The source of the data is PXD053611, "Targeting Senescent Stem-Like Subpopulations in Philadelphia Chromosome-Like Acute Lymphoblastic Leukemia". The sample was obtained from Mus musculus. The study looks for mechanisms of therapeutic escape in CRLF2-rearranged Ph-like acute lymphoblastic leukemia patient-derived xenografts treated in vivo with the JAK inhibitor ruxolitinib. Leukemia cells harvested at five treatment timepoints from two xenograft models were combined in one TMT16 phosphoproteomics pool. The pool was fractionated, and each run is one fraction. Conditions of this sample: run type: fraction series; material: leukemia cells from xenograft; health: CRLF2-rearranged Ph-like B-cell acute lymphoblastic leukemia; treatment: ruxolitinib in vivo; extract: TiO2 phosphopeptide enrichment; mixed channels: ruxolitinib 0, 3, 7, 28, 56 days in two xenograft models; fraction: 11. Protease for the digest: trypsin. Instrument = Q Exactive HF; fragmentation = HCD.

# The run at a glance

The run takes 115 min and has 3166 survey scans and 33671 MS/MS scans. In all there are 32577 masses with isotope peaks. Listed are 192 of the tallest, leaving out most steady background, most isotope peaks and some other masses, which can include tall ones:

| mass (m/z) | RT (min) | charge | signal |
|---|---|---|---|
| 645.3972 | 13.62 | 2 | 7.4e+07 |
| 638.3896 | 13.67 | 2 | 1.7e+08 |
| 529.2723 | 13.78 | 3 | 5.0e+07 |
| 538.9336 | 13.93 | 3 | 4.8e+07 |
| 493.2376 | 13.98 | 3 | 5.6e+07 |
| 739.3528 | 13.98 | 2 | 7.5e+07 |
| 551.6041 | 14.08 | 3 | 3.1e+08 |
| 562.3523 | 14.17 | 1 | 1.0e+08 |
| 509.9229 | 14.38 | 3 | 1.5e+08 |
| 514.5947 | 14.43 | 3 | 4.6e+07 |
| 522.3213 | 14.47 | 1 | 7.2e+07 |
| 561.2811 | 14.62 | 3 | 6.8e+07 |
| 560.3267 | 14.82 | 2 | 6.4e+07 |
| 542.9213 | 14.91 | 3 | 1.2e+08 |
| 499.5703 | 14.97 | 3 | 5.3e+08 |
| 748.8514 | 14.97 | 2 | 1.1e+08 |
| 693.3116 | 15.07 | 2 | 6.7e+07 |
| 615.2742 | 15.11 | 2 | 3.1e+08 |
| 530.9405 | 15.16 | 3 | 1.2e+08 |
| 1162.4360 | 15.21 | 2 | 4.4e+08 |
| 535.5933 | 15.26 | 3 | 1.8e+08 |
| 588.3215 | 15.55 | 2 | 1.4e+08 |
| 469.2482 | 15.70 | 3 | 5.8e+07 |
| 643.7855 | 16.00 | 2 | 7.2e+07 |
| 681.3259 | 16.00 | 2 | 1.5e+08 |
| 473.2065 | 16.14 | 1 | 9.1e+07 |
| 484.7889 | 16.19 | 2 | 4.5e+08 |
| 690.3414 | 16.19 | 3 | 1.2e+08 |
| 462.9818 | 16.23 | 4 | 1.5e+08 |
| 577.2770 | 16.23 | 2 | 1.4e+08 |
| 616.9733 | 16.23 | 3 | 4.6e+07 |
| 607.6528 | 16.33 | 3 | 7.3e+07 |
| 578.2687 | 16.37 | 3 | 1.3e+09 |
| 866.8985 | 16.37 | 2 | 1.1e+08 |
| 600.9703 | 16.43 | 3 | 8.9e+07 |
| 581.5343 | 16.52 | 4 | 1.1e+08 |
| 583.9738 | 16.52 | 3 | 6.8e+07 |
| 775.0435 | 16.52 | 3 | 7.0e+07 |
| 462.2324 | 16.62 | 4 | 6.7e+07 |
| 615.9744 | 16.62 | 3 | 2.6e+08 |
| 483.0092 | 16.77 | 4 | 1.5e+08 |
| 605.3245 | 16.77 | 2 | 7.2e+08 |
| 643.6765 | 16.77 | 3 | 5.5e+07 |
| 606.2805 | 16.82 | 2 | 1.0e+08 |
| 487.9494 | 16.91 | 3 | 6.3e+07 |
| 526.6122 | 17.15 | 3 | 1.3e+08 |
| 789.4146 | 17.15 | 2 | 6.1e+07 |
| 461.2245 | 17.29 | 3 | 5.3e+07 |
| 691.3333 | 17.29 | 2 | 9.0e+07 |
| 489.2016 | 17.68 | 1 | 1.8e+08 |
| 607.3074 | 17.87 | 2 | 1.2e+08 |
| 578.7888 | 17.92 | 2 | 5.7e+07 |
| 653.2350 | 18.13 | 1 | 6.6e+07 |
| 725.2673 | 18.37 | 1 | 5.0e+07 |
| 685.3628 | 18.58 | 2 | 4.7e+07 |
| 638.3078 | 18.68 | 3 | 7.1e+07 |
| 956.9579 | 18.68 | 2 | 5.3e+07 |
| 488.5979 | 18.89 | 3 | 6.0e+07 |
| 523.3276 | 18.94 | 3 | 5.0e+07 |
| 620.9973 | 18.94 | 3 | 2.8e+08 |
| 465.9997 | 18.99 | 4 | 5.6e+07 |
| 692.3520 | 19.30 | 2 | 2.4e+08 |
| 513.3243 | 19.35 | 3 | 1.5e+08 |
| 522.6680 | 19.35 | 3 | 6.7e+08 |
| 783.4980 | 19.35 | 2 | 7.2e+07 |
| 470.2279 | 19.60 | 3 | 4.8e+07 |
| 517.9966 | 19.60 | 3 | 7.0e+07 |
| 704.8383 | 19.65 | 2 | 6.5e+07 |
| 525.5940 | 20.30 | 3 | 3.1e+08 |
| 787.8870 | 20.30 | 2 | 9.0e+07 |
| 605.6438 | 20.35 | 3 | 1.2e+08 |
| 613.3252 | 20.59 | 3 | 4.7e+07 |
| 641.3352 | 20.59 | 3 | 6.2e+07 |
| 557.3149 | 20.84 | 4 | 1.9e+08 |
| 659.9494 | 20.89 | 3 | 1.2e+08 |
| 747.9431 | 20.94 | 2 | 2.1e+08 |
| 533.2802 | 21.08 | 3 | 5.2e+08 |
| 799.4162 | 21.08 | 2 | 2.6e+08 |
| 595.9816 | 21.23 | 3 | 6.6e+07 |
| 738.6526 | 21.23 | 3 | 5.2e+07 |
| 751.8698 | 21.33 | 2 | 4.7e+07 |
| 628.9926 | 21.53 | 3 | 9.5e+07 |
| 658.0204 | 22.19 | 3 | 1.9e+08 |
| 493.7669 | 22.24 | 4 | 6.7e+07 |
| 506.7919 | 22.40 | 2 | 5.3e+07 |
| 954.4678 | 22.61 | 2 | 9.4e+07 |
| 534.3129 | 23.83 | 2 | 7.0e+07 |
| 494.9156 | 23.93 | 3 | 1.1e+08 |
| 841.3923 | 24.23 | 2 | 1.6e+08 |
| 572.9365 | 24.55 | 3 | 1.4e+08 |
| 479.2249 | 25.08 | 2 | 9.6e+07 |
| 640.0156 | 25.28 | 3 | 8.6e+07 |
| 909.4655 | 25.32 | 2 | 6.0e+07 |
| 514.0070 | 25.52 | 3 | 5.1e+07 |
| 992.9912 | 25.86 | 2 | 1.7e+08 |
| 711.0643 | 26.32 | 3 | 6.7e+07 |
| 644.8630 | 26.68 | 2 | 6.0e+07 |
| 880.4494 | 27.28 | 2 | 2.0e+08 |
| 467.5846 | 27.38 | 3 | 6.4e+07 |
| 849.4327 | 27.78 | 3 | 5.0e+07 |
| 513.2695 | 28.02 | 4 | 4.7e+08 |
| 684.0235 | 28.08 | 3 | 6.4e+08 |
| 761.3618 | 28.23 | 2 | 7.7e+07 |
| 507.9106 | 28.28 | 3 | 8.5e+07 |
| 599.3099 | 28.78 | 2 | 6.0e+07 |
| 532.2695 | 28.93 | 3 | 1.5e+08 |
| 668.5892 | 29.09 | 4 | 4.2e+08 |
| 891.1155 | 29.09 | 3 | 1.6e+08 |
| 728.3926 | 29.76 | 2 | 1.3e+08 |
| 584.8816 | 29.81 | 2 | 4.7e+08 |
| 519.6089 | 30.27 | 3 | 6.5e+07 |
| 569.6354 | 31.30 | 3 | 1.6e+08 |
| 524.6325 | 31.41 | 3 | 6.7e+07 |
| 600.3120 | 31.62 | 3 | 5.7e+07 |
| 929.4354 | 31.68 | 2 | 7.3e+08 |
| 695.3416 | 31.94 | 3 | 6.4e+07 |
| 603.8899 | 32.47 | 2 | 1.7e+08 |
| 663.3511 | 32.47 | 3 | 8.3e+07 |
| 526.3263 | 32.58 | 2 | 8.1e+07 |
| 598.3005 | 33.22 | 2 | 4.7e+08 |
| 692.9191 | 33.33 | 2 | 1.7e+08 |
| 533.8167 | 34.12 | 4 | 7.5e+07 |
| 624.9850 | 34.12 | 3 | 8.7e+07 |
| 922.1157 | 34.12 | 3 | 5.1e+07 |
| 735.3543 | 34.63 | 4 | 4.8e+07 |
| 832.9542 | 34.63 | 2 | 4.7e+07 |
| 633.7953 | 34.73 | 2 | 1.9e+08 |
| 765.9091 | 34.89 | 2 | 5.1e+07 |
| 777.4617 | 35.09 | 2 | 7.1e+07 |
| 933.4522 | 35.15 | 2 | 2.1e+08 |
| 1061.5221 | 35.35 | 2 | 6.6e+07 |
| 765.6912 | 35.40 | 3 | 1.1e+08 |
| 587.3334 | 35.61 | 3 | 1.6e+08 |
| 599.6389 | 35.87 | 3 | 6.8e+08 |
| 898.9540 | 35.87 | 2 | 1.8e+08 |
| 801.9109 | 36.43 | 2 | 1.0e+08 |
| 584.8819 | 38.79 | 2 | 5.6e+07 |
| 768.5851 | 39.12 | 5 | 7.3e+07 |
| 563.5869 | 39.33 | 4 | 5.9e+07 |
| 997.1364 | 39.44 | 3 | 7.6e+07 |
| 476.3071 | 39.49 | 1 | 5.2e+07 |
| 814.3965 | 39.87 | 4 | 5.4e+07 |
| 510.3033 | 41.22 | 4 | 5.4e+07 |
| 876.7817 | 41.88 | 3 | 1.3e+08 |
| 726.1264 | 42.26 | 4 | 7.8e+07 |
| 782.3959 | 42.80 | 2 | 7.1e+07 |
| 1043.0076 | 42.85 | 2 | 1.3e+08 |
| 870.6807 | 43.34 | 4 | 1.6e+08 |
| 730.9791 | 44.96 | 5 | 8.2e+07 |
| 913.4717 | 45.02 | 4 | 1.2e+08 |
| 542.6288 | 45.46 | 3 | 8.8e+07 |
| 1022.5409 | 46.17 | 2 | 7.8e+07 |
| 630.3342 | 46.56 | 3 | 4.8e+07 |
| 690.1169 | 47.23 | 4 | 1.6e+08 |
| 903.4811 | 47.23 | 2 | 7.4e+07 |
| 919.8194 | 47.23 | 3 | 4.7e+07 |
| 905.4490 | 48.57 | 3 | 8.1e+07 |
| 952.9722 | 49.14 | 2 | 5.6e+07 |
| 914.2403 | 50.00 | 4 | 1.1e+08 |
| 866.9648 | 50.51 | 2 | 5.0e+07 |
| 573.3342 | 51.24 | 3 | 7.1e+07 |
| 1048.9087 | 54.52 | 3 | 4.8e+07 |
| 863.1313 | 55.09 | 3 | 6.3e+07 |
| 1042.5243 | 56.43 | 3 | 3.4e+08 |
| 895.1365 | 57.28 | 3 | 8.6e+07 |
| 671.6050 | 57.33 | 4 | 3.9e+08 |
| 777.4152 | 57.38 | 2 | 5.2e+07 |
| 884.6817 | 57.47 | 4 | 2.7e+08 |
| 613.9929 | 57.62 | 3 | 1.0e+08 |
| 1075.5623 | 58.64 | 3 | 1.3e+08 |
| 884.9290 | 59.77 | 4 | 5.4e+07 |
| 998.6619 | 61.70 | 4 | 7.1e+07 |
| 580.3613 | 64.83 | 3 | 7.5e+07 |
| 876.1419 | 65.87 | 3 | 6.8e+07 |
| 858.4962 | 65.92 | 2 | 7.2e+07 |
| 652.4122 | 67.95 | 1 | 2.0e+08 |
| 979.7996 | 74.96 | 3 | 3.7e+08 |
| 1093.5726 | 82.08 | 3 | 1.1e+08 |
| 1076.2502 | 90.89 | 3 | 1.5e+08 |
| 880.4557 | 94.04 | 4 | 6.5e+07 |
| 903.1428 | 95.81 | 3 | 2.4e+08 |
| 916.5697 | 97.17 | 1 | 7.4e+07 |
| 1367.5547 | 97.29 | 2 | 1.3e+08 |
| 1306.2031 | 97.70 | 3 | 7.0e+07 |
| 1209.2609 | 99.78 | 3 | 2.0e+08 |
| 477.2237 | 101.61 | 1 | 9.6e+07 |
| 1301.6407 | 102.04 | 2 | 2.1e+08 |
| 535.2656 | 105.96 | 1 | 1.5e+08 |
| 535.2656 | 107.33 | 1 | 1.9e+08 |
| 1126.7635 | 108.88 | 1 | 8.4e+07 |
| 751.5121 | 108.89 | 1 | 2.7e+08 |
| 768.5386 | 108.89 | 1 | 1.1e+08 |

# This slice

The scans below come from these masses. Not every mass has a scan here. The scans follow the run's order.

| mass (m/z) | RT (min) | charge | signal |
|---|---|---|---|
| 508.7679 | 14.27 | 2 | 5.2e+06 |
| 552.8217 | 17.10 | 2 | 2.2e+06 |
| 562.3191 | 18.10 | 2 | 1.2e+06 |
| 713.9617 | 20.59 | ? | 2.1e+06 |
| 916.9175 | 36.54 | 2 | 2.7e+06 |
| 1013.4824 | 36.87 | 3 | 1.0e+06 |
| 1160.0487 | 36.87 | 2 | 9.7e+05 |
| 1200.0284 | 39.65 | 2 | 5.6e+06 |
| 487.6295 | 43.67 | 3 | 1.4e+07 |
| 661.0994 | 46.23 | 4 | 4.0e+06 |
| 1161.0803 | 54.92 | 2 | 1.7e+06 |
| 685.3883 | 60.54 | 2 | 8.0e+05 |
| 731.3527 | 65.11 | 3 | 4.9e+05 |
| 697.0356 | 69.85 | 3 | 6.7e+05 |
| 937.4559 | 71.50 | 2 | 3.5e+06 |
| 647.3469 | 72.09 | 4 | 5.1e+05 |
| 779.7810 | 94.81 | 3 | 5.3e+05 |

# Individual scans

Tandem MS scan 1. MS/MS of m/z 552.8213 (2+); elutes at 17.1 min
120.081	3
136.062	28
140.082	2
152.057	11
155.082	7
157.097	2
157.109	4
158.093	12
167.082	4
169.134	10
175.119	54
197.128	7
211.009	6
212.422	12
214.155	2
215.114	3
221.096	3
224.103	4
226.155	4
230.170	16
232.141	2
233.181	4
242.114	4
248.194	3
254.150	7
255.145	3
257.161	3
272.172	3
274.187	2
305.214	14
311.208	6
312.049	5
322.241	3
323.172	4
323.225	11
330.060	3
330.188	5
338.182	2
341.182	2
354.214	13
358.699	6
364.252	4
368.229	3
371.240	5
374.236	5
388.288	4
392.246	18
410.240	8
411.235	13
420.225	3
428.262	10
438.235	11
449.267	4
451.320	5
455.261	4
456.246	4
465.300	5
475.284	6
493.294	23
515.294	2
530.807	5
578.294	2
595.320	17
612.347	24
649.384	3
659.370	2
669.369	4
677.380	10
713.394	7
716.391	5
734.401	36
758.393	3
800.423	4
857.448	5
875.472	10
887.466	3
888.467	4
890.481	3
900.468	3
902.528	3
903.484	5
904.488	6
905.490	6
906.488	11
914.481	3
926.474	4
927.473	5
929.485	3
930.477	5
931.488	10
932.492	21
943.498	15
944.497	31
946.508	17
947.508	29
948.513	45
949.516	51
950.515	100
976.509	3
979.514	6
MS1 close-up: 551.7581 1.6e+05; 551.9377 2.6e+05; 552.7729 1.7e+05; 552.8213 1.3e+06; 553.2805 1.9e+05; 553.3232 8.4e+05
Proposed sequence: (tmtpro)-STPSGPVR (prob. 99%)
Explained peaks: 157.109 (y1-H2O) | 158.093 (y1-NH3) | 175.119 (y1) | 224.103 (int(PSG-H2O)) | 242.114 (int(PSG)) | 254.150 (int(GPV)) | 257.161 (y2-NH3) | 274.187 (y2) | 305.214 (cleaved tag) | 341.182 (int(SGPV)) | 354.214 (y3-NH3) | 364.252 (a1) | 371.240 (y3) | 392.246 (b1) | 411.235 (y4-NH3) | 428.262 (y4) | 438.235 (int(PSGPV)) | 465.300 (a2) | 475.284 (b2-H2O) | 493.294 (b2) | 515.294 (y5) | 595.320 (y6-NH3) | 612.347 (y6) | 649.384 (a4) | 659.370 (b4-H2O) | 677.380 (b4) | 713.394 (y7) | 716.391 (b5-H2O) | 734.401 (b5)

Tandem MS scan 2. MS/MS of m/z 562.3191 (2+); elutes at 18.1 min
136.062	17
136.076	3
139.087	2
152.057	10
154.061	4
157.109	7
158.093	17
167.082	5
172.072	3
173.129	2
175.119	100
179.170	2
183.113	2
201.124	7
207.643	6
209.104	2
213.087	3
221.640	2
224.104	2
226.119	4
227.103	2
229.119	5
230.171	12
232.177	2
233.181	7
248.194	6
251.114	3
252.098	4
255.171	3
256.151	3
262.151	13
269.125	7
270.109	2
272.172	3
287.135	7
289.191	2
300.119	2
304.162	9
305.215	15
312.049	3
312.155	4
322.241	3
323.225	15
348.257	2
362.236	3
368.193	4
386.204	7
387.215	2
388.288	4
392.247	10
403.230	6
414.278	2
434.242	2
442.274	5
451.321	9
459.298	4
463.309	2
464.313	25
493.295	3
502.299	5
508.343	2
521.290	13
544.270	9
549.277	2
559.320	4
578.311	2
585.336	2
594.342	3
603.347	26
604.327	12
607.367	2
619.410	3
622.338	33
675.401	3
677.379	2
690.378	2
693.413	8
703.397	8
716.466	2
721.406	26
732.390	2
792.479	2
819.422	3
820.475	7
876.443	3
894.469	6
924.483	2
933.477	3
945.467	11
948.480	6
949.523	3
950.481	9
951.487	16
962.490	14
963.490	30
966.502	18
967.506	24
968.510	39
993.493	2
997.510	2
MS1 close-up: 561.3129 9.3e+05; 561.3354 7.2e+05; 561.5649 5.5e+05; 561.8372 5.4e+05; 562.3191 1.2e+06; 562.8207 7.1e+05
Proposed sequence: (tmtpro)-SETVVER (prob. 99%)
Explained peaks: 157.109 (y1-H2O) | 158.093 (y1-NH3) | 175.119 (y1) | 287.135 (y2-NH3) | 304.162 (y2) | 305.215 (cleaved tag) | 386.204 (y3-NH3) | 392.247 (b1) | 403.230 (y3) | 493.295 (a2) | 502.299 (y4) | 521.290 (b2) | 585.336 (y5-H2O) | 594.342 (a3) | 603.347 (y5) | 604.327 (b3-H2O) | 622.338 (b3) | 693.413 (a4) | 703.397 (b4-H2O) | 721.406 (b4) | 732.390 (y6) | 792.479 (a5) | 820.475 (b5) | 949.523 (b6)

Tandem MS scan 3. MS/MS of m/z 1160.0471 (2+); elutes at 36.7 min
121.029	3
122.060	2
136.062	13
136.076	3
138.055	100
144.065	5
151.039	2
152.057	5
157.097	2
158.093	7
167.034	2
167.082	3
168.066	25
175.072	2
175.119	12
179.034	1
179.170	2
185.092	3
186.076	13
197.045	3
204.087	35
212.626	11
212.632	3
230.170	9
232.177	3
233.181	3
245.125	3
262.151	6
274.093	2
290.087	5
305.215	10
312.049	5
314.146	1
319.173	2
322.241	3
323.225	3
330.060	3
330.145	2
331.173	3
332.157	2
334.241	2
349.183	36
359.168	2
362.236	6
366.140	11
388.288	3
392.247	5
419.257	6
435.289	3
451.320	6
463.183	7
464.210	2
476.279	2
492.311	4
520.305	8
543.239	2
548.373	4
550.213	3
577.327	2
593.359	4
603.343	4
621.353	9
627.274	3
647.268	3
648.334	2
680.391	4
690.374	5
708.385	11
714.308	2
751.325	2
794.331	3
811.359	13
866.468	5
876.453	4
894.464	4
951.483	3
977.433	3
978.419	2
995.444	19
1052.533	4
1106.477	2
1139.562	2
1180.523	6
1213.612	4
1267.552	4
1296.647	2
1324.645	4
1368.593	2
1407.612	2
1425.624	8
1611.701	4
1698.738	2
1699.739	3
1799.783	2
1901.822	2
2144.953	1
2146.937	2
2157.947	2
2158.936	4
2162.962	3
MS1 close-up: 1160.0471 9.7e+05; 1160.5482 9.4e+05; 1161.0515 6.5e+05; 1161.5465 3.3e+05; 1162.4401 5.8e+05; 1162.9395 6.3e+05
Proposed sequence: (tmtpro)-GGTTSWGTSGQPSPSYDSSR (prob. 99%)
Explained peaks: 136.076 (imm. Y) | 158.093 (y1-NH3) | 175.119 (y1) | 245.125 (y2-NH3) | 262.151 (y2) | 305.215 (cleaved tag) | 331.173 (y3-H2O) | 332.157 (y3-NH3) | 334.241 (a1) | 349.183 (y3) | 362.236 (b1) | 419.257 (b2) | 463.183 (int(PSYD)) | 464.210 (y4) | 492.311 (a3) | 520.305 (b3) | 550.213 (int(PSYDS)) | 593.359 (a4) | 603.343 (b4-H2O) | 621.353 (b4) | 627.274 (y5) | 647.268 (int(PSPSYD)) | 680.391 (a5) | 690.374 (b5-H2O) | 708.385 (b5) | 714.308 (y6) | 794.331 (y7-NH3) | 811.359 (y7) | 866.468 (a6) | 876.453 (b6-H2O) | 894.464 (b6) | 951.483 (b7) | 977.433 (y9-H2O) | 978.419 (y9-NH3) | 995.444 (y9) | 1052.533 (b8) | 1106.477 (y10-NH3) | 1139.562 (b9) | 1180.523 (y11) | 1267.552 (y12) | 1296.647 (a11) | 1324.645 (b11) | 1368.593 (y13) | 1407.612 (y14-H2O) | 1425.624 (y14) | 1611.701 (y15) | 1698.738 (y16) | 1699.739 (y16 M+1) | 1799.783 (y17) | 2144.953 (b19)

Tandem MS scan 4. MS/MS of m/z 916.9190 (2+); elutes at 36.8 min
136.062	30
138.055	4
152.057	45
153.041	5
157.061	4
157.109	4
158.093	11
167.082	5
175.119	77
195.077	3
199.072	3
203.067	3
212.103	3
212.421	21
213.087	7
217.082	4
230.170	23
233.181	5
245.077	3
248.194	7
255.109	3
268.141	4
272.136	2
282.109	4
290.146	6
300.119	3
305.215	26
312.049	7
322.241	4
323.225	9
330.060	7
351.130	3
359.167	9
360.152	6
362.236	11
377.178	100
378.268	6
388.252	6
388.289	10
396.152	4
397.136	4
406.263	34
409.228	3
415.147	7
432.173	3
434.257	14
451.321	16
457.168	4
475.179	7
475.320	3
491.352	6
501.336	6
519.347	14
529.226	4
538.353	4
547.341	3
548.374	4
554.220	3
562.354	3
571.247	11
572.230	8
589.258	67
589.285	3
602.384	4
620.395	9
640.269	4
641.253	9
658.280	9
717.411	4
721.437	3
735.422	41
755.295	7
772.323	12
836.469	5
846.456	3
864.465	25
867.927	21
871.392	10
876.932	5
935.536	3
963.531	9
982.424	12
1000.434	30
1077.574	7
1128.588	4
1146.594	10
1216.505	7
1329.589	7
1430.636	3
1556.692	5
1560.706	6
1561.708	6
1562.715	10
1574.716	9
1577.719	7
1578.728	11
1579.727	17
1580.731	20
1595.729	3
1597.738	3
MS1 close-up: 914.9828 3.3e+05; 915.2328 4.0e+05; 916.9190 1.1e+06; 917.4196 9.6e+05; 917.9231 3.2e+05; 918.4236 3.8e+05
Proposed sequence: (tmtpro)-TLTDEVNS(ph)PDSDR (prob. 99%)
Explained peaks: 157.109 (y1-H2O) | 158.093 (y1-NH3) | 175.119 (y1) | 199.072 (int(TD-H2O)) | 203.067 (int(DS)) | 213.087 (int(PD)) | 217.082 (int(TD)) | 245.077 (int(DE)) | 272.136 (y2-H2O) | 282.109 (int(PDS-H2O)) | 290.146 (y2) | 300.119 (int(PDS)) | 305.215 (cleaved tag) | 359.167 (y3-H2O) | 360.152 (y3-NH3) | 377.178 (y3) | 378.268 (a1) | 406.263 (b1) | 415.147 (int(PDSD)) | 475.179 (y4-NH3) | 491.352 (a2) | 501.336 (b2-H2O) | 519.347 (b2) | 571.247 (y5-H2O) | 572.230 (y5-NH3) | 589.258 (y5) | 602.384 (b3-H2O) | 620.395 (b3) | 658.280 (y6-H3PO4) | 717.411 (b4-H2O) | 735.422 (b4) | 772.323 (y7-H3PO4) | 836.469 (a5) | 846.456 (b5-H2O) | 864.465 (b5) | 867.927 (p-H3PO4++) | 871.392 (y8-H3PO4) | 935.536 (a6) | 963.531 (b6) | 1000.434 (y9-H3PO4) | 1077.574 (b7) | 1146.594 (b8-H3PO4) | 1216.505 (y11-H3PO4) | 1329.589 (y12-H3PO4)

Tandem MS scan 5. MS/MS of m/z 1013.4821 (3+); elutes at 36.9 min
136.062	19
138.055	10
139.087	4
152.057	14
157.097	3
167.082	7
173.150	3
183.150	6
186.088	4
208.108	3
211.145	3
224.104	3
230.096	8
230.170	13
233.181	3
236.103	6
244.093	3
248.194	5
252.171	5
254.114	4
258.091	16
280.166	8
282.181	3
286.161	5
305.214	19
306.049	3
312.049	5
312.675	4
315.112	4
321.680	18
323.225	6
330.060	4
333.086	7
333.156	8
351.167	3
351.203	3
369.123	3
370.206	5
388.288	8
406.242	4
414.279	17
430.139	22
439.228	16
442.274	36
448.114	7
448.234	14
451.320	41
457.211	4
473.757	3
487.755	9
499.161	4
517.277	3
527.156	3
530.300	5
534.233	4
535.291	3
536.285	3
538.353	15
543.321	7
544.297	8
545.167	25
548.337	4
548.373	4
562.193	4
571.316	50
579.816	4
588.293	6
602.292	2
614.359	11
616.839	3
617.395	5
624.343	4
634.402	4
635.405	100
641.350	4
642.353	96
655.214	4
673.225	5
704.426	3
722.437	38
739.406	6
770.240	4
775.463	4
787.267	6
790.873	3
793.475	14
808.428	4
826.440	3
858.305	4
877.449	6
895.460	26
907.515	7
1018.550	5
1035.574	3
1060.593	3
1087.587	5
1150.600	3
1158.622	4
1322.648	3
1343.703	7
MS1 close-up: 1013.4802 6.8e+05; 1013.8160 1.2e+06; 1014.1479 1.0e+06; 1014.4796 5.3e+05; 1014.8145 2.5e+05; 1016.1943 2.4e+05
Proposed sequence: (tmtpro)-HEAPSS(ph)PLAGQPC(cam)GDDQNASPSK(tmtpro) (prob. 98%)
Explained peaks: 183.150 (int(PL-CO)) | 186.088 (int(GQ)) | 211.145 (int(PL)) | 230.096 (int(PC(cam)-CO)) | 244.093 (int(DQ)) | 258.091 (int(PC(cam))) | 282.181 (int(PLA)) | 286.161 (b2++) | 305.214 (cleaved tag) | 312.675 (b3-H2O++) | 315.112 (int(PC(cam)G)) | 321.680 (b3++) | 333.086 (int(C(cam)GD)) | 370.206 (b4++) | 414.279 (a1) | 430.139 (int(PC(cam)GD)) | 442.274 (b1) | 448.114 (int(C(cam)GDD)) | 448.234 (b6-H3PO4++) | 451.320 (y1) | 538.353 (y2) | 543.321 (a2) | 545.167 (int(PC(cam)GDD)) | 571.316 (b2) | 602.292 (b8++) | 614.359 (a3) | 617.395 (y3-H2O) | 624.343 (b3-H2O) | 635.405 (y3) | 642.353 (b3) | 673.225 (int(PC(cam)GDDQ)) | 704.426 (y4-H2O) | 722.437 (y4) | 739.406 (b4) | 775.463 (y5-H2O) | 793.475 (y5) | 808.428 (b5-H2O) | 826.440 (b5) | 895.460 (b6-H3PO4) | 907.515 (y6) | 1018.550 (y7-NH3) | 1035.574 (y7) | 1150.600 (y8) | 1322.648 (y10)

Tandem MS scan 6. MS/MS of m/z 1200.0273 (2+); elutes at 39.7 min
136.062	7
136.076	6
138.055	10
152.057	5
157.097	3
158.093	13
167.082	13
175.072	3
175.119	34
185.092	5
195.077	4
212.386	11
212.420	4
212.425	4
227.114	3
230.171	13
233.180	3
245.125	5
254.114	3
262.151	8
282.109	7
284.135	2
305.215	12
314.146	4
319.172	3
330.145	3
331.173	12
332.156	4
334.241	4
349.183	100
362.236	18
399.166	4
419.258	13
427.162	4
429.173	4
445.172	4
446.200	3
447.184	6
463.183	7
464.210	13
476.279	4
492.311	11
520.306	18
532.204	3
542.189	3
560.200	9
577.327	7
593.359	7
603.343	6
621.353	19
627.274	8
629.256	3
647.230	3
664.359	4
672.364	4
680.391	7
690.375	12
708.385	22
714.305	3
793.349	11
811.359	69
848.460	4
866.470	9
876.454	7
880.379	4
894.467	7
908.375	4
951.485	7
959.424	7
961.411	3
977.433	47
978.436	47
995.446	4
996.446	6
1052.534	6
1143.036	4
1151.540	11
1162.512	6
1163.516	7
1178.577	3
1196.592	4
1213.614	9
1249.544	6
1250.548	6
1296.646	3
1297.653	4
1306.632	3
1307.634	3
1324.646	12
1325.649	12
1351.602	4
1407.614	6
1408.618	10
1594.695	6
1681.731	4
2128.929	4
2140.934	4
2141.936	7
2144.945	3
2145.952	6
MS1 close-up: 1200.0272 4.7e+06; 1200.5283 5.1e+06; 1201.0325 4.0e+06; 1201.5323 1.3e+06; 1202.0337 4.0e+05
Compared with scan 3, this peptide measures about 79.96 Da heavier. The peaks in common include that scan's b11, y1, y2, y3, y4, y5, y6 and y7.
Proposed sequence: (tmtpro)-GGTTSWGTSGQPS(ph)PSYDSSR (prob. 99%)
Explained peaks: 136.076 (imm. Y) | 157.097 (int(PS-CO)) | 158.093 (y1-NH3) | 167.082 (int(PS-H2O)) | 175.072 (int(SS)) | 175.119 (y1) | 185.092 (int(PS)) | 245.125 (y2-NH3) | 262.151 (y2) | 305.215 (cleaved tag) | 331.173 (y3-H2O) | 332.156 (y3-NH3) | 334.241 (a1) | 349.183 (y3) | 362.236 (b1) | 419.258 (b2) | 446.200 (y4-H2O) | 447.184 (y4-NH3) | 463.183 (int(PSYD)) | 464.210 (y4) | 492.311 (a3) | 520.306 (b3) | 593.359 (a4) | 603.343 (b4-H2O) | 621.353 (b4) | 627.274 (y5) | 680.391 (a5) | 690.375 (b5-H2O) | 708.385 (b5) | 714.305 (y6) | 793.349 (y7-H2O) | 811.359 (y7) | 866.470 (a6) | 876.454 (b6-H2O) | 880.379 (y8-H3PO4) | 894.467 (b6) | 951.485 (b7) | 977.433 (y9-H3PO4) | 978.436 (y9-H3PO4 M+1) | 1052.534 (b8) | 1162.512 (y11-H3PO4) | 1163.516 (y11-H3PO4 M+1) | 1178.577 (b10-H2O) | 1196.592 (b10) | 1249.544 (y12-H3PO4) | 1250.548 (y12-H3PO4 M+1) | 1296.646 (a11) | 1297.653 (a11 M+1) | 1306.632 (b11-H2O) | 1307.634 (b11-H2O M+1) | 1324.646 (b11) | 1325.649 (b11 M+1) | 1407.614 (y14-H3PO4) | 1408.618 (y14-H3PO4 M+1)

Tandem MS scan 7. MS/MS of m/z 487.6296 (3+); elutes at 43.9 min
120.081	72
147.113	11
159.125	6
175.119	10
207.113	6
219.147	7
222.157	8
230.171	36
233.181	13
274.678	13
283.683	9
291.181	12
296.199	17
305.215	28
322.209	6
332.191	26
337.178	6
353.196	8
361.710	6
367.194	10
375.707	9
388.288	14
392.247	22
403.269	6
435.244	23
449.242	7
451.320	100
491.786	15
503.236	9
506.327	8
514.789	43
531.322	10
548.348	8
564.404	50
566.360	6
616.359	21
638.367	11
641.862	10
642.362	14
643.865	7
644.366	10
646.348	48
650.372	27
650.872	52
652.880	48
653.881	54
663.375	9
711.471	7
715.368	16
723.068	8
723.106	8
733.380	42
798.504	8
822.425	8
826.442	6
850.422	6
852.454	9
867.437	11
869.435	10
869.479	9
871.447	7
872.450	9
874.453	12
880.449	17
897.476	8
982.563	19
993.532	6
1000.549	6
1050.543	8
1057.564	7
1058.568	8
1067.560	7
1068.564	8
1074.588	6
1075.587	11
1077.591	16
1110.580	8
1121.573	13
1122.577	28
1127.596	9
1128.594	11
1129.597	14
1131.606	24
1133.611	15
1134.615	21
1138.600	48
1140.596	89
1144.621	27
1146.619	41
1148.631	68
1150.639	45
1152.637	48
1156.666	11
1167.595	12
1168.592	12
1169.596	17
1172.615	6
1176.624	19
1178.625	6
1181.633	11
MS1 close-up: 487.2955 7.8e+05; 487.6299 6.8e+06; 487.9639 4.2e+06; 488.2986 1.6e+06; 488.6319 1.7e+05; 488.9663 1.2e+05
Proposed sequence: (tmtpro)-SRDSFLK(tmtpro) (prob. 99%)
Explained peaks: 120.081 (imm. F) | 274.678 (b2++) | 305.215 (cleaved tag) | 332.191 (b3++) | 367.194 (b4-NH3++) | 375.707 (b4++) | 392.247 (b1) | 449.242 (b5++) | 451.320 (y1) | 531.322 (b2-NH3) | 548.348 (b2) | 564.404 (y2) | 646.348 (b3-NH3) | 663.375 (b3) | 711.471 (y3) | 733.380 (b4-NH3) | 798.504 (y4) | 869.479 (a5) | 880.449 (b5-NH3) | 897.476 (b5) | 993.532 (b6-NH3)

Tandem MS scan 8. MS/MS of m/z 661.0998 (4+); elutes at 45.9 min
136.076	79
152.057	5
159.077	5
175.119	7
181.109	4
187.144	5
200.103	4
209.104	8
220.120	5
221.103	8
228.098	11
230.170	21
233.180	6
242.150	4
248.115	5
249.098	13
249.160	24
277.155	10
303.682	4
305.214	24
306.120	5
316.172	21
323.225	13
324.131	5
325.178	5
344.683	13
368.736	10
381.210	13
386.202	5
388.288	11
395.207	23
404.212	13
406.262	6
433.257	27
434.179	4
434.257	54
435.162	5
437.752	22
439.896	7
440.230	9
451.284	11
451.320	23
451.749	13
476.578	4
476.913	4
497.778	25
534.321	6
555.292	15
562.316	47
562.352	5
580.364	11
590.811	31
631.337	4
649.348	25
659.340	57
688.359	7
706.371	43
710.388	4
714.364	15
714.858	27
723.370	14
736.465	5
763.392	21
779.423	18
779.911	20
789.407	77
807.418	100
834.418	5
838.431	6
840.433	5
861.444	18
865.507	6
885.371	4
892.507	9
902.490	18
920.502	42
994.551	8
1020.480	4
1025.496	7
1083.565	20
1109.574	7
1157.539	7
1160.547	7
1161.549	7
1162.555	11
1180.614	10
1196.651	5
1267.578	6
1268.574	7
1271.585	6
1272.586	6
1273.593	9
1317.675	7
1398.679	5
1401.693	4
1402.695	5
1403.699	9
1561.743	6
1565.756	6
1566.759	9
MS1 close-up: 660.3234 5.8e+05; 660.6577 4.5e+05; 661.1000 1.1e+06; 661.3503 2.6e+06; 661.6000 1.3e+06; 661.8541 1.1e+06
Proposed sequence: (tmtpro)-EQSGTIYLQHADEEREK(tmtpro) (prob. 99%)
Explained peaks: 136.076 (imm. Y) | 159.077 (int(GT)) | 181.109 (int(HA-CO)) | 209.104 (int(HA)) | 242.150 (int(LQ)) | 249.160 (int(IY-CO)) | 277.155 (int(IY)) | 305.214 (cleaved tag) | 324.131 (int(HAD)) | 368.736 (y3++) | 406.262 (a1) | 433.257 (y4++) | 434.257 (b1) | 439.896 (y8+++) | 440.230 (y8+++ M+1) | 451.320 (y1) | 497.778 (y5++) | 534.321 (a2) | 555.292 (y6++) | 562.316 (b2) | 562.352 (y2-H2O) | 580.364 (y2) | 590.811 (y7++) | 631.337 (b3-H2O) | 649.348 (b3) | 659.340 (y8++) | 688.359 (b4-H2O) | 706.371 (b4) | 714.364 (y9-H2O++) | 714.858 (y9-NH3++) | 723.370 (y9++) | 736.465 (y3) | 779.423 (a5) | 779.911 (y10++) | 789.407 (b5-H2O) | 807.418 (b5) | 861.444 (y11++) | 865.507 (y4) | 892.507 (a6) | 902.490 (b6-H2O) | 920.502 (b6) | 994.551 (y5) | 1083.565 (b7) | 1109.574 (y6) | 1180.614 (y7) | 1196.651 (b8) | 1317.675 (y8)

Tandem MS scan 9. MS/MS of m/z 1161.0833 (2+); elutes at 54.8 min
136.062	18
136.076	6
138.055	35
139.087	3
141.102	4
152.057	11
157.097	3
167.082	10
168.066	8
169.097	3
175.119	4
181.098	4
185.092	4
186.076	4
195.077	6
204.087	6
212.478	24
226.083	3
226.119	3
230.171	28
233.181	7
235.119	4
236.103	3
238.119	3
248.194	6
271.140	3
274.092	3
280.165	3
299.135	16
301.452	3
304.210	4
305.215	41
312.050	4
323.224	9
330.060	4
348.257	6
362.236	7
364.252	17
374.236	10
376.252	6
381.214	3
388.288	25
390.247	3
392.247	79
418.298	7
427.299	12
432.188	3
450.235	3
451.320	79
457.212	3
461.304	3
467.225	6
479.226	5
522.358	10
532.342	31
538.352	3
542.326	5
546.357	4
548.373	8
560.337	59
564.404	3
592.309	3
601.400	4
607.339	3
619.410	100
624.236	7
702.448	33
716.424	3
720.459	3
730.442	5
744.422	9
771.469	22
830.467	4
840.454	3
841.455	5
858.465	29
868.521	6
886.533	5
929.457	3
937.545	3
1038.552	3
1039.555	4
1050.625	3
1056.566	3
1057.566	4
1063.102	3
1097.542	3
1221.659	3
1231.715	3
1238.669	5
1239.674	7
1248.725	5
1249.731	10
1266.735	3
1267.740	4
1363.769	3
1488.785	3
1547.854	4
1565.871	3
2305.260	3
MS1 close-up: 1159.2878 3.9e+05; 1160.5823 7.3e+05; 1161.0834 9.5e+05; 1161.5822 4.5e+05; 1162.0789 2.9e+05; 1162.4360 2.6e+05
Proposed sequence: (tmtpro)-SPAPSNPTLS(ph)PST(ph)PAK(tmtpro) selected as M+1 (prob. 55%) or (tmtpro)-SPAPSNPTLS(ph)PS(ph)TPAK(tmtpro) selected as M+1 (prob. 40%)
Explained peaks, assuming the first: 141.102 (int(PA-CO)) | 157.097 (int(PS-CO)) | 167.082 (int(PS-H2O)) | 169.097 (int(PA)) | 185.092 (int(PS)) | 299.135 (int(PSN)) | 305.215 (cleaved tag) | 364.252 (a1) | 392.247 (b1) | 451.320 (y1) | 461.304 (a2) | 467.225 (int(PAPSN)) | 522.358 (y2) | 532.342 (a3) | 542.326 (b3-H2O) | 560.337 (b3) | 601.400 (y3-H2O) | 619.410 (y3) | 702.448 (y4-H3PO4) | 716.424 (a5) | 744.422 (b5) | 830.467 (a6) | 840.454 (b6-H2O) | 841.455 (b6-H2O M+1) | 858.465 (b6) | 886.533 (y6-H3PO4) | 1038.552 (b8-H2O) | 1039.555 (b8-H2O M+1) | 1056.566 (b8) | 1057.566 (b8 M+1) | 1238.669 (b10-H3PO4) | 1239.674 (b10-H3PO4 M+1)

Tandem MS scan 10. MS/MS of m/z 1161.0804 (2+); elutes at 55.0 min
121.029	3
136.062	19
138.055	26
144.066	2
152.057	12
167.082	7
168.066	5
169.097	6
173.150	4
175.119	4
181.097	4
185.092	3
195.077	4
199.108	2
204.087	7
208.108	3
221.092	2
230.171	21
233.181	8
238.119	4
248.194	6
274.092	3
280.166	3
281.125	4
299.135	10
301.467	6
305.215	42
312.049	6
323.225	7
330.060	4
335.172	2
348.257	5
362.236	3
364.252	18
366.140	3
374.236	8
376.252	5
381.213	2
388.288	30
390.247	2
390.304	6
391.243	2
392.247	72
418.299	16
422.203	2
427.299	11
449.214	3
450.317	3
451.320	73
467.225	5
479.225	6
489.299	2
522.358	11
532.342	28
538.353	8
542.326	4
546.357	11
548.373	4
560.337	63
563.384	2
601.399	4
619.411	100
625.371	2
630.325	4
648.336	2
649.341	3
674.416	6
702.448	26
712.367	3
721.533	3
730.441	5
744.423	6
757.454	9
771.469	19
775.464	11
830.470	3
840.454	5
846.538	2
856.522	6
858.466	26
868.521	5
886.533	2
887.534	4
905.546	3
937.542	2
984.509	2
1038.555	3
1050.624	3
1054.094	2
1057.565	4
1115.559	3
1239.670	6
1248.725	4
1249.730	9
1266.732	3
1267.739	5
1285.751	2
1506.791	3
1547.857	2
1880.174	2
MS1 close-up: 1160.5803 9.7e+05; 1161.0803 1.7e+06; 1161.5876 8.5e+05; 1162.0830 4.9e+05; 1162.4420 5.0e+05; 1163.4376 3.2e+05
Proposed sequence: (tmtpro)-SPAPSNPTLS(ph)PST(ph)PAK(tmtpro) selected as M+1 (prob. 75%) or (tmtpro)-SPAPSNPT(ph)LSPST(ph)PAK(tmtpro) selected as M+1 (prob. 20%)
Explained peaks, assuming the first: 167.082 (int(PS-H2O)) | 169.097 (int(PA)) | 181.097 (int(PT-H2O)) | 185.092 (int(PS)) | 199.108 (int(PT)) | 281.125 (int(PSN-H2O)) | 299.135 (int(PSN)) | 305.215 (cleaved tag) | 364.252 (a1) | 392.247 (b1) | 451.320 (y1) | 467.225 (int(PAPSN)) | 489.299 (b2) | 522.358 (y2) | 532.342 (a3) | 542.326 (b3-H2O) | 560.337 (b3) | 601.399 (y3-H2O) | 619.411 (y3) | 702.448 (y4-H3PO4) | 744.423 (b5) | 830.470 (a6) | 840.454 (b6-H2O) | 858.466 (b6) | 886.533 (y6-H3PO4) | 887.534 (y6-H3PO4 M+1) | 984.509 (y6) | 1038.555 (b8-H2O)

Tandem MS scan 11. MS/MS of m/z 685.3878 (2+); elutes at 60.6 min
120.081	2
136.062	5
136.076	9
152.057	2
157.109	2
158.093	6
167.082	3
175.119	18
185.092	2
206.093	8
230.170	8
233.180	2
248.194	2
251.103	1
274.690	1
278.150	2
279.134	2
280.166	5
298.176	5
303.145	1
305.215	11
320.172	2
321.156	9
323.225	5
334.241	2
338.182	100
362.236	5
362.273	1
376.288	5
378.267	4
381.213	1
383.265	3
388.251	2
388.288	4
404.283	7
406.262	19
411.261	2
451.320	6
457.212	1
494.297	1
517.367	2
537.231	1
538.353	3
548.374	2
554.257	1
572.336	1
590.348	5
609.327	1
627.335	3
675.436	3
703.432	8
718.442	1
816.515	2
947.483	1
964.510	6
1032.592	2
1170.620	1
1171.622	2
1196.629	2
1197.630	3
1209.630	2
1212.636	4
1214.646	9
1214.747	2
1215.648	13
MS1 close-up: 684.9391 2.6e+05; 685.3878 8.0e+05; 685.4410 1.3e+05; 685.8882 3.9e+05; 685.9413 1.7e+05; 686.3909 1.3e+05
Proposed sequence: (tmtpro)-TPSLITDYR (prob. 99%)
Explained peaks: 136.076 (imm. Y) | 157.109 (y1-H2O) | 158.093 (y1-NH3) | 167.082 (int(PS-H2O)) | 175.119 (y1) | 185.092 (int(PS)) | 280.166 (int(PSL-H2O)) | 298.176 (int(PSL)) | 305.215 (cleaved tag) | 320.172 (y2-H2O) | 321.156 (y2-NH3) | 338.182 (y2) | 378.267 (a1) | 406.262 (b1) | 411.261 (int(PSLI)) | 537.231 (y4-NH3) | 554.257 (y4) | 572.336 (b3-H2O) | 590.348 (b3) | 627.335 (int(PSLITD)) | 675.436 (a4) | 703.432 (b4) | 816.515 (b5) | 947.483 (y8-NH3) | 964.510 (y8) | 1032.592 (b7)

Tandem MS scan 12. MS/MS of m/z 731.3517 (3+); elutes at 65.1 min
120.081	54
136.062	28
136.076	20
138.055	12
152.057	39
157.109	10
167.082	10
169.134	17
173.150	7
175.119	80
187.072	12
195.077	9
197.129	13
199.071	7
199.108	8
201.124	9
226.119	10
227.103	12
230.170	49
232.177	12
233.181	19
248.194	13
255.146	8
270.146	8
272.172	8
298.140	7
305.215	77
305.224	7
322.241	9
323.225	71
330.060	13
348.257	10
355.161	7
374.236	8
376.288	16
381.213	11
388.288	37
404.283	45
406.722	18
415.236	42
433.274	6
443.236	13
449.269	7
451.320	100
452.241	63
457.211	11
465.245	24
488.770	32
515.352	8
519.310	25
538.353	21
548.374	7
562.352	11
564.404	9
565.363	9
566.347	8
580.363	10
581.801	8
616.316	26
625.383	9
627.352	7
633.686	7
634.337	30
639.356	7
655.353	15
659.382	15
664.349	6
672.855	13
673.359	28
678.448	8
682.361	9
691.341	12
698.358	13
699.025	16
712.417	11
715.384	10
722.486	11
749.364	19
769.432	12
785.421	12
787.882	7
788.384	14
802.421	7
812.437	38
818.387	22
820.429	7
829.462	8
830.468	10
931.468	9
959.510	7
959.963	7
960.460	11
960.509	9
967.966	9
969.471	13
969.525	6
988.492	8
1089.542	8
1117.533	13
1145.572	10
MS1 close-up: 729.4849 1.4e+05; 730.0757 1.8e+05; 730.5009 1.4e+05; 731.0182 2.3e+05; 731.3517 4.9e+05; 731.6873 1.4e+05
Proposed sequence: unidentified

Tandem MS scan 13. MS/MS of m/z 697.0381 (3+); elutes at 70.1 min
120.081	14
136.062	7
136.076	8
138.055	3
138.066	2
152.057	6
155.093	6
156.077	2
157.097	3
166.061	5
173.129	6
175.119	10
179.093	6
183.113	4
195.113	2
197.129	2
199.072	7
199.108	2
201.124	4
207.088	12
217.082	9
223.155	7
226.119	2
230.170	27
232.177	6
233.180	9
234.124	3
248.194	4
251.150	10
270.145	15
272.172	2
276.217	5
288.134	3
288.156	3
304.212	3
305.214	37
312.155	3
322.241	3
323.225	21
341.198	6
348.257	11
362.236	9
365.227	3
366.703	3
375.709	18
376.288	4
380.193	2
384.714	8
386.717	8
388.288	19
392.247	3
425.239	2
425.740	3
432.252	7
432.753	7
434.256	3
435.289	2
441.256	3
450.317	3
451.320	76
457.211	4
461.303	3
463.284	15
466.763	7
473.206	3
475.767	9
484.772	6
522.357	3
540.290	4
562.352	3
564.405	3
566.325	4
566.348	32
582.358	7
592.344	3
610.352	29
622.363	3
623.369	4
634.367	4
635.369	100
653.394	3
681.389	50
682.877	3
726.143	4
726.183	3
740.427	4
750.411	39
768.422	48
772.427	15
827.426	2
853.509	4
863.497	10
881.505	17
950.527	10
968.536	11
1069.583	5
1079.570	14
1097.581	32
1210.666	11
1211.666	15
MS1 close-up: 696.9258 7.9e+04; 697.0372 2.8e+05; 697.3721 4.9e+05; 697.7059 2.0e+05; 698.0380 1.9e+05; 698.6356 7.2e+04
Proposed sequence: none found

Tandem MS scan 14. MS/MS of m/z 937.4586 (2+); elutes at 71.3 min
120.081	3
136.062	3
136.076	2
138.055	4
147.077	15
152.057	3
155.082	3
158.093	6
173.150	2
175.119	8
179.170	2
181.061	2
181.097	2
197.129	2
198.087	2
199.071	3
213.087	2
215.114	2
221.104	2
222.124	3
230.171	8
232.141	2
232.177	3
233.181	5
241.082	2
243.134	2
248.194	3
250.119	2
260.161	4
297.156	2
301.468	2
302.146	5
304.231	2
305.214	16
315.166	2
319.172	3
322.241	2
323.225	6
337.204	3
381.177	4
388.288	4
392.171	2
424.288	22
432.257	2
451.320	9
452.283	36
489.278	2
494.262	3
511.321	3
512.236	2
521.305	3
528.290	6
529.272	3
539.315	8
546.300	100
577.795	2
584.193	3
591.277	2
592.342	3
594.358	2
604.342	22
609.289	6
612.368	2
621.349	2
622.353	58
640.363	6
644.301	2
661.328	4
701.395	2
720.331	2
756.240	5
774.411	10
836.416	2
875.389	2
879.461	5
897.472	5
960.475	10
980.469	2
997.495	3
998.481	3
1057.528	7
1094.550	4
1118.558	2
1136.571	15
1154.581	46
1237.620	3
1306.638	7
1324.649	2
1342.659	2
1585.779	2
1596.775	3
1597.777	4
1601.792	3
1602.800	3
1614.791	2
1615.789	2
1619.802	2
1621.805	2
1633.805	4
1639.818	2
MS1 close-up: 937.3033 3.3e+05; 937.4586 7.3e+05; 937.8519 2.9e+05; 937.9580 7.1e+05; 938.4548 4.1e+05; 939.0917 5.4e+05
Proposed sequence: (tmtpro)-FST(ph)PPGELDGGISGR (prob. 99%)
Explained peaks: 120.081 (imm. F) | 155.082 (int(PG)) | 158.093 (y1-NH3) | 175.119 (y1) | 215.114 (y2-NH3) | 232.141 (y2) | 243.134 (int(EL)) | 302.146 (y3-NH3) | 305.214 (cleaved tag) | 315.166 (int(GGIS)) | 319.172 (y3) | 381.177 (int(PPGE)) | 424.288 (a1) | 432.257 (y4) | 452.283 (b1) | 489.278 (y5) | 494.262 (int(PPGEL)) | 511.321 (a2) | 512.236 (int(PGELD)) | 521.305 (b2-H2O) | 528.290 (y6-H2O) | 529.272 (y11++) | 539.315 (b2) | 546.300 (y6) | 577.795 (y12++) | 609.289 (int(PPGELD)) | 622.353 (b3-H3PO4) | 644.301 (y7-NH3) | 661.328 (y7) | 720.331 (b3) | 774.411 (y8) | 960.475 (y10) | 1057.528 (y11) | 1136.571 (y12-H2O) | 1154.581 (y12) | 1237.620 (y13-H3PO4) | 1324.649 (y14-H3PO4)

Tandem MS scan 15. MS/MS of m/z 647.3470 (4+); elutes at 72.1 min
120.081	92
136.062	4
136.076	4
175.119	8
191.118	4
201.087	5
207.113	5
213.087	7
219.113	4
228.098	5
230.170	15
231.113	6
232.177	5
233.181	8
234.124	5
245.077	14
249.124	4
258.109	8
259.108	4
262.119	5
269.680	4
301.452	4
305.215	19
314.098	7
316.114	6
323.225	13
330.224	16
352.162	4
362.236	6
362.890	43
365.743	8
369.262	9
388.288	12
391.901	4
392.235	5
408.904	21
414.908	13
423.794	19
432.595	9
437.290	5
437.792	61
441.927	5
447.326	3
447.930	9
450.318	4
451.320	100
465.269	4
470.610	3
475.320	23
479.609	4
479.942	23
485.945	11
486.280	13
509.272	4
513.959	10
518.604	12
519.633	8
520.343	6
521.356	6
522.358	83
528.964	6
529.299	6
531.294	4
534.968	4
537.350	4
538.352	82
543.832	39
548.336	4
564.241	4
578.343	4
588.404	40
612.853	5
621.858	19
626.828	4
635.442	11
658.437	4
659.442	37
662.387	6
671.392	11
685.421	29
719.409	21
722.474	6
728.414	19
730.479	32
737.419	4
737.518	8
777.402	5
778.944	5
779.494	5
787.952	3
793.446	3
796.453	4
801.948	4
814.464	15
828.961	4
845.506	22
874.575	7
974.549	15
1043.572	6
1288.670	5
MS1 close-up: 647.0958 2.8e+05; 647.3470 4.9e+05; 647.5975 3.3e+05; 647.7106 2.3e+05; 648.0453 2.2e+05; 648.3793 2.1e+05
Proposed sequence: (tmtpro)-K(tmtpro)HPDS(ph)SVNFAEFSK(tmtpro) selected as M+1 (prob. 85%) or (tmtpro)-K(tmtpro)HPDSS(ph)VNFAEFSK(tmtpro) selected as M+1 (prob. 10%)
Explained peaks, assuming the first: 120.081 (imm. F) | 191.118 (int(FA-CO)) | 201.087 (int(AE)) | 213.087 (int(PD)) | 219.113 (int(FA)) | 234.124 (int(NF-CO)) | 262.119 (int(NF)) | 269.680 (y2++) | 305.215 (cleaved tag) | 362.890 (b4+++) | 369.262 (b1++) | 437.792 (b2++) | 451.320 (y1) | 518.604 (b8+++) | 520.343 (y2-H2O) | 538.352 (y2) | 543.832 (b4++) | 578.343 (b5-H3PO4++) | 621.858 (b6-H3PO4++) | 671.392 (b7-H3PO4++) | 685.421 (y3) | 728.414 (b8-H3PO4++) | 737.518 (b1) | 777.402 (b8++) | 796.453 (y4-H2O) | 801.948 (b9-H3PO4++) | 814.464 (y4) | 874.575 (b2)

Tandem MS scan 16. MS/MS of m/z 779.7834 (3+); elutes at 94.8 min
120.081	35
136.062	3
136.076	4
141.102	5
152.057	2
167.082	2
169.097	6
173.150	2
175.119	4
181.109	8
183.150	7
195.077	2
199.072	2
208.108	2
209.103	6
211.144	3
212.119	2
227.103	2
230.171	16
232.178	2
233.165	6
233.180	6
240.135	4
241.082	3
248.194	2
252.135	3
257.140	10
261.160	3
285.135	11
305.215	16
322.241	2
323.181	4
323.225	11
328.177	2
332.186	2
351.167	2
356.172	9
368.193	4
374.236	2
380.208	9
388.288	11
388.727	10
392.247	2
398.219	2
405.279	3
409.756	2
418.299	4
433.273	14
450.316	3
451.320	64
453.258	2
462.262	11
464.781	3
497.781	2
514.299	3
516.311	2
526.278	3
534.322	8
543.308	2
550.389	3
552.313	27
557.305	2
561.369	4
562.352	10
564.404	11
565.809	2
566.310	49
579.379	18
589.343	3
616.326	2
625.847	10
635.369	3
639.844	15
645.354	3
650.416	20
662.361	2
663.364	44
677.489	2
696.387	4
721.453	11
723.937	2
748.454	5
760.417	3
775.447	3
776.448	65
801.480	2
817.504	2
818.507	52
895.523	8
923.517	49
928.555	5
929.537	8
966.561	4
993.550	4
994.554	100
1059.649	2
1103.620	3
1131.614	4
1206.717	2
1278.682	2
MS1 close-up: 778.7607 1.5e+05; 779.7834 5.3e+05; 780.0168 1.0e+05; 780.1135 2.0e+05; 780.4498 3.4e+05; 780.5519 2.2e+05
Proposed sequence: (tmtpro)-QTELFAHFIQPAAQK(tmtpro) (prob. 99%)
Explained peaks: 120.081 (imm. F) | 141.102 (int(PA-CO)) | 169.097 (int(PA)) | 181.109 (int(AH-CO)) | 209.103 (int(AH)) | 233.165 (int(LF-CO)) | 240.135 (int(PAA)) | 257.140 (int(HF-CO)) | 261.160 (int(LF)) | 285.135 (int(HF)) | 305.215 (cleaved tag) | 356.172 (int(FAH)) | 368.193 (int(QPAA)) | 398.219 (int(HFI)) | 405.279 (a1) | 409.756 (y5++) | 433.273 (b1) | 451.320 (y1) | 516.311 (b2-H2O) | 526.278 (int(HFIQ)) | 534.322 (b2) | 557.305 (b7-H2O++) | 561.369 (y2-H2O) | 562.352 (y2-NH3) | 566.310 (b7++) | 579.379 (y2) | 635.369 (a3) | 639.844 (b8++) | 645.354 (b3-H2O) | 650.416 (y3) | 663.364 (b3) | 696.387 (b9++) | 721.453 (y4) | 748.454 (a4) | 760.417 (b10++) | 776.448 (b4) | 801.480 (y5-NH3) | 818.507 (y5) | 895.523 (a5) | 923.517 (b5) | 929.537 (y6-NH3) | 966.561 (a6) | 994.554 (b6) | 1059.649 (y7) | 1103.620 (a7) | 1131.614 (b7) | 1206.717 (y8) | 1278.682 (b8)

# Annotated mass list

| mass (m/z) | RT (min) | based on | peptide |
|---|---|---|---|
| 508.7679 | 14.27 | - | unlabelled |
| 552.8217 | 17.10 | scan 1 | (tmtpro)-STPSGPVR |
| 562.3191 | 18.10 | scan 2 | (tmtpro)-SETVVER |
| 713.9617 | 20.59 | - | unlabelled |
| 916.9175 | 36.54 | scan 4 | (tmtpro)-TLTDEVNS(ph)PDSDR |
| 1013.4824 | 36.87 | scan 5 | (tmtpro)-HEAPSS(ph)PLAGQPC(cam)GDDQNASPSK(tmtpro) |
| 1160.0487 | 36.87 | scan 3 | (tmtpro)-GGTTSWGTSGQPSPSYDSSR |
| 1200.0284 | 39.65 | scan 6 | (tmtpro)-GGTTSWGTSGQPS(ph)PSYDSSR |
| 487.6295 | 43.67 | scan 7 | (tmtpro)-SRDSFLK(tmtpro) |
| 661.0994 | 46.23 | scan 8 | (tmtpro)-EQSGTIYLQHADEEREK(tmtpro) |
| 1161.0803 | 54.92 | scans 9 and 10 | (tmtpro)-SPAPSNPTLS(ph)PST(ph)PAK(tmtpro) selected as M+1 (site uncertain) |
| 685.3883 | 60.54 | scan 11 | (tmtpro)-TPSLITDYR |
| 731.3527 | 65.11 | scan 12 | unlabelled |
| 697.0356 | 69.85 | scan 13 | unlabelled |
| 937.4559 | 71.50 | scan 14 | (tmtpro)-FST(ph)PPGELDGGISGR |
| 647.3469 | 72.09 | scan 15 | (tmtpro)-K(tmtpro)HPDS(ph)SVNFAEFSK(tmtpro) selected as M+1 (site uncertain) |
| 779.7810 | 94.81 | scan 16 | (tmtpro)-QTELFAHFIQPAAQK(tmtpro) |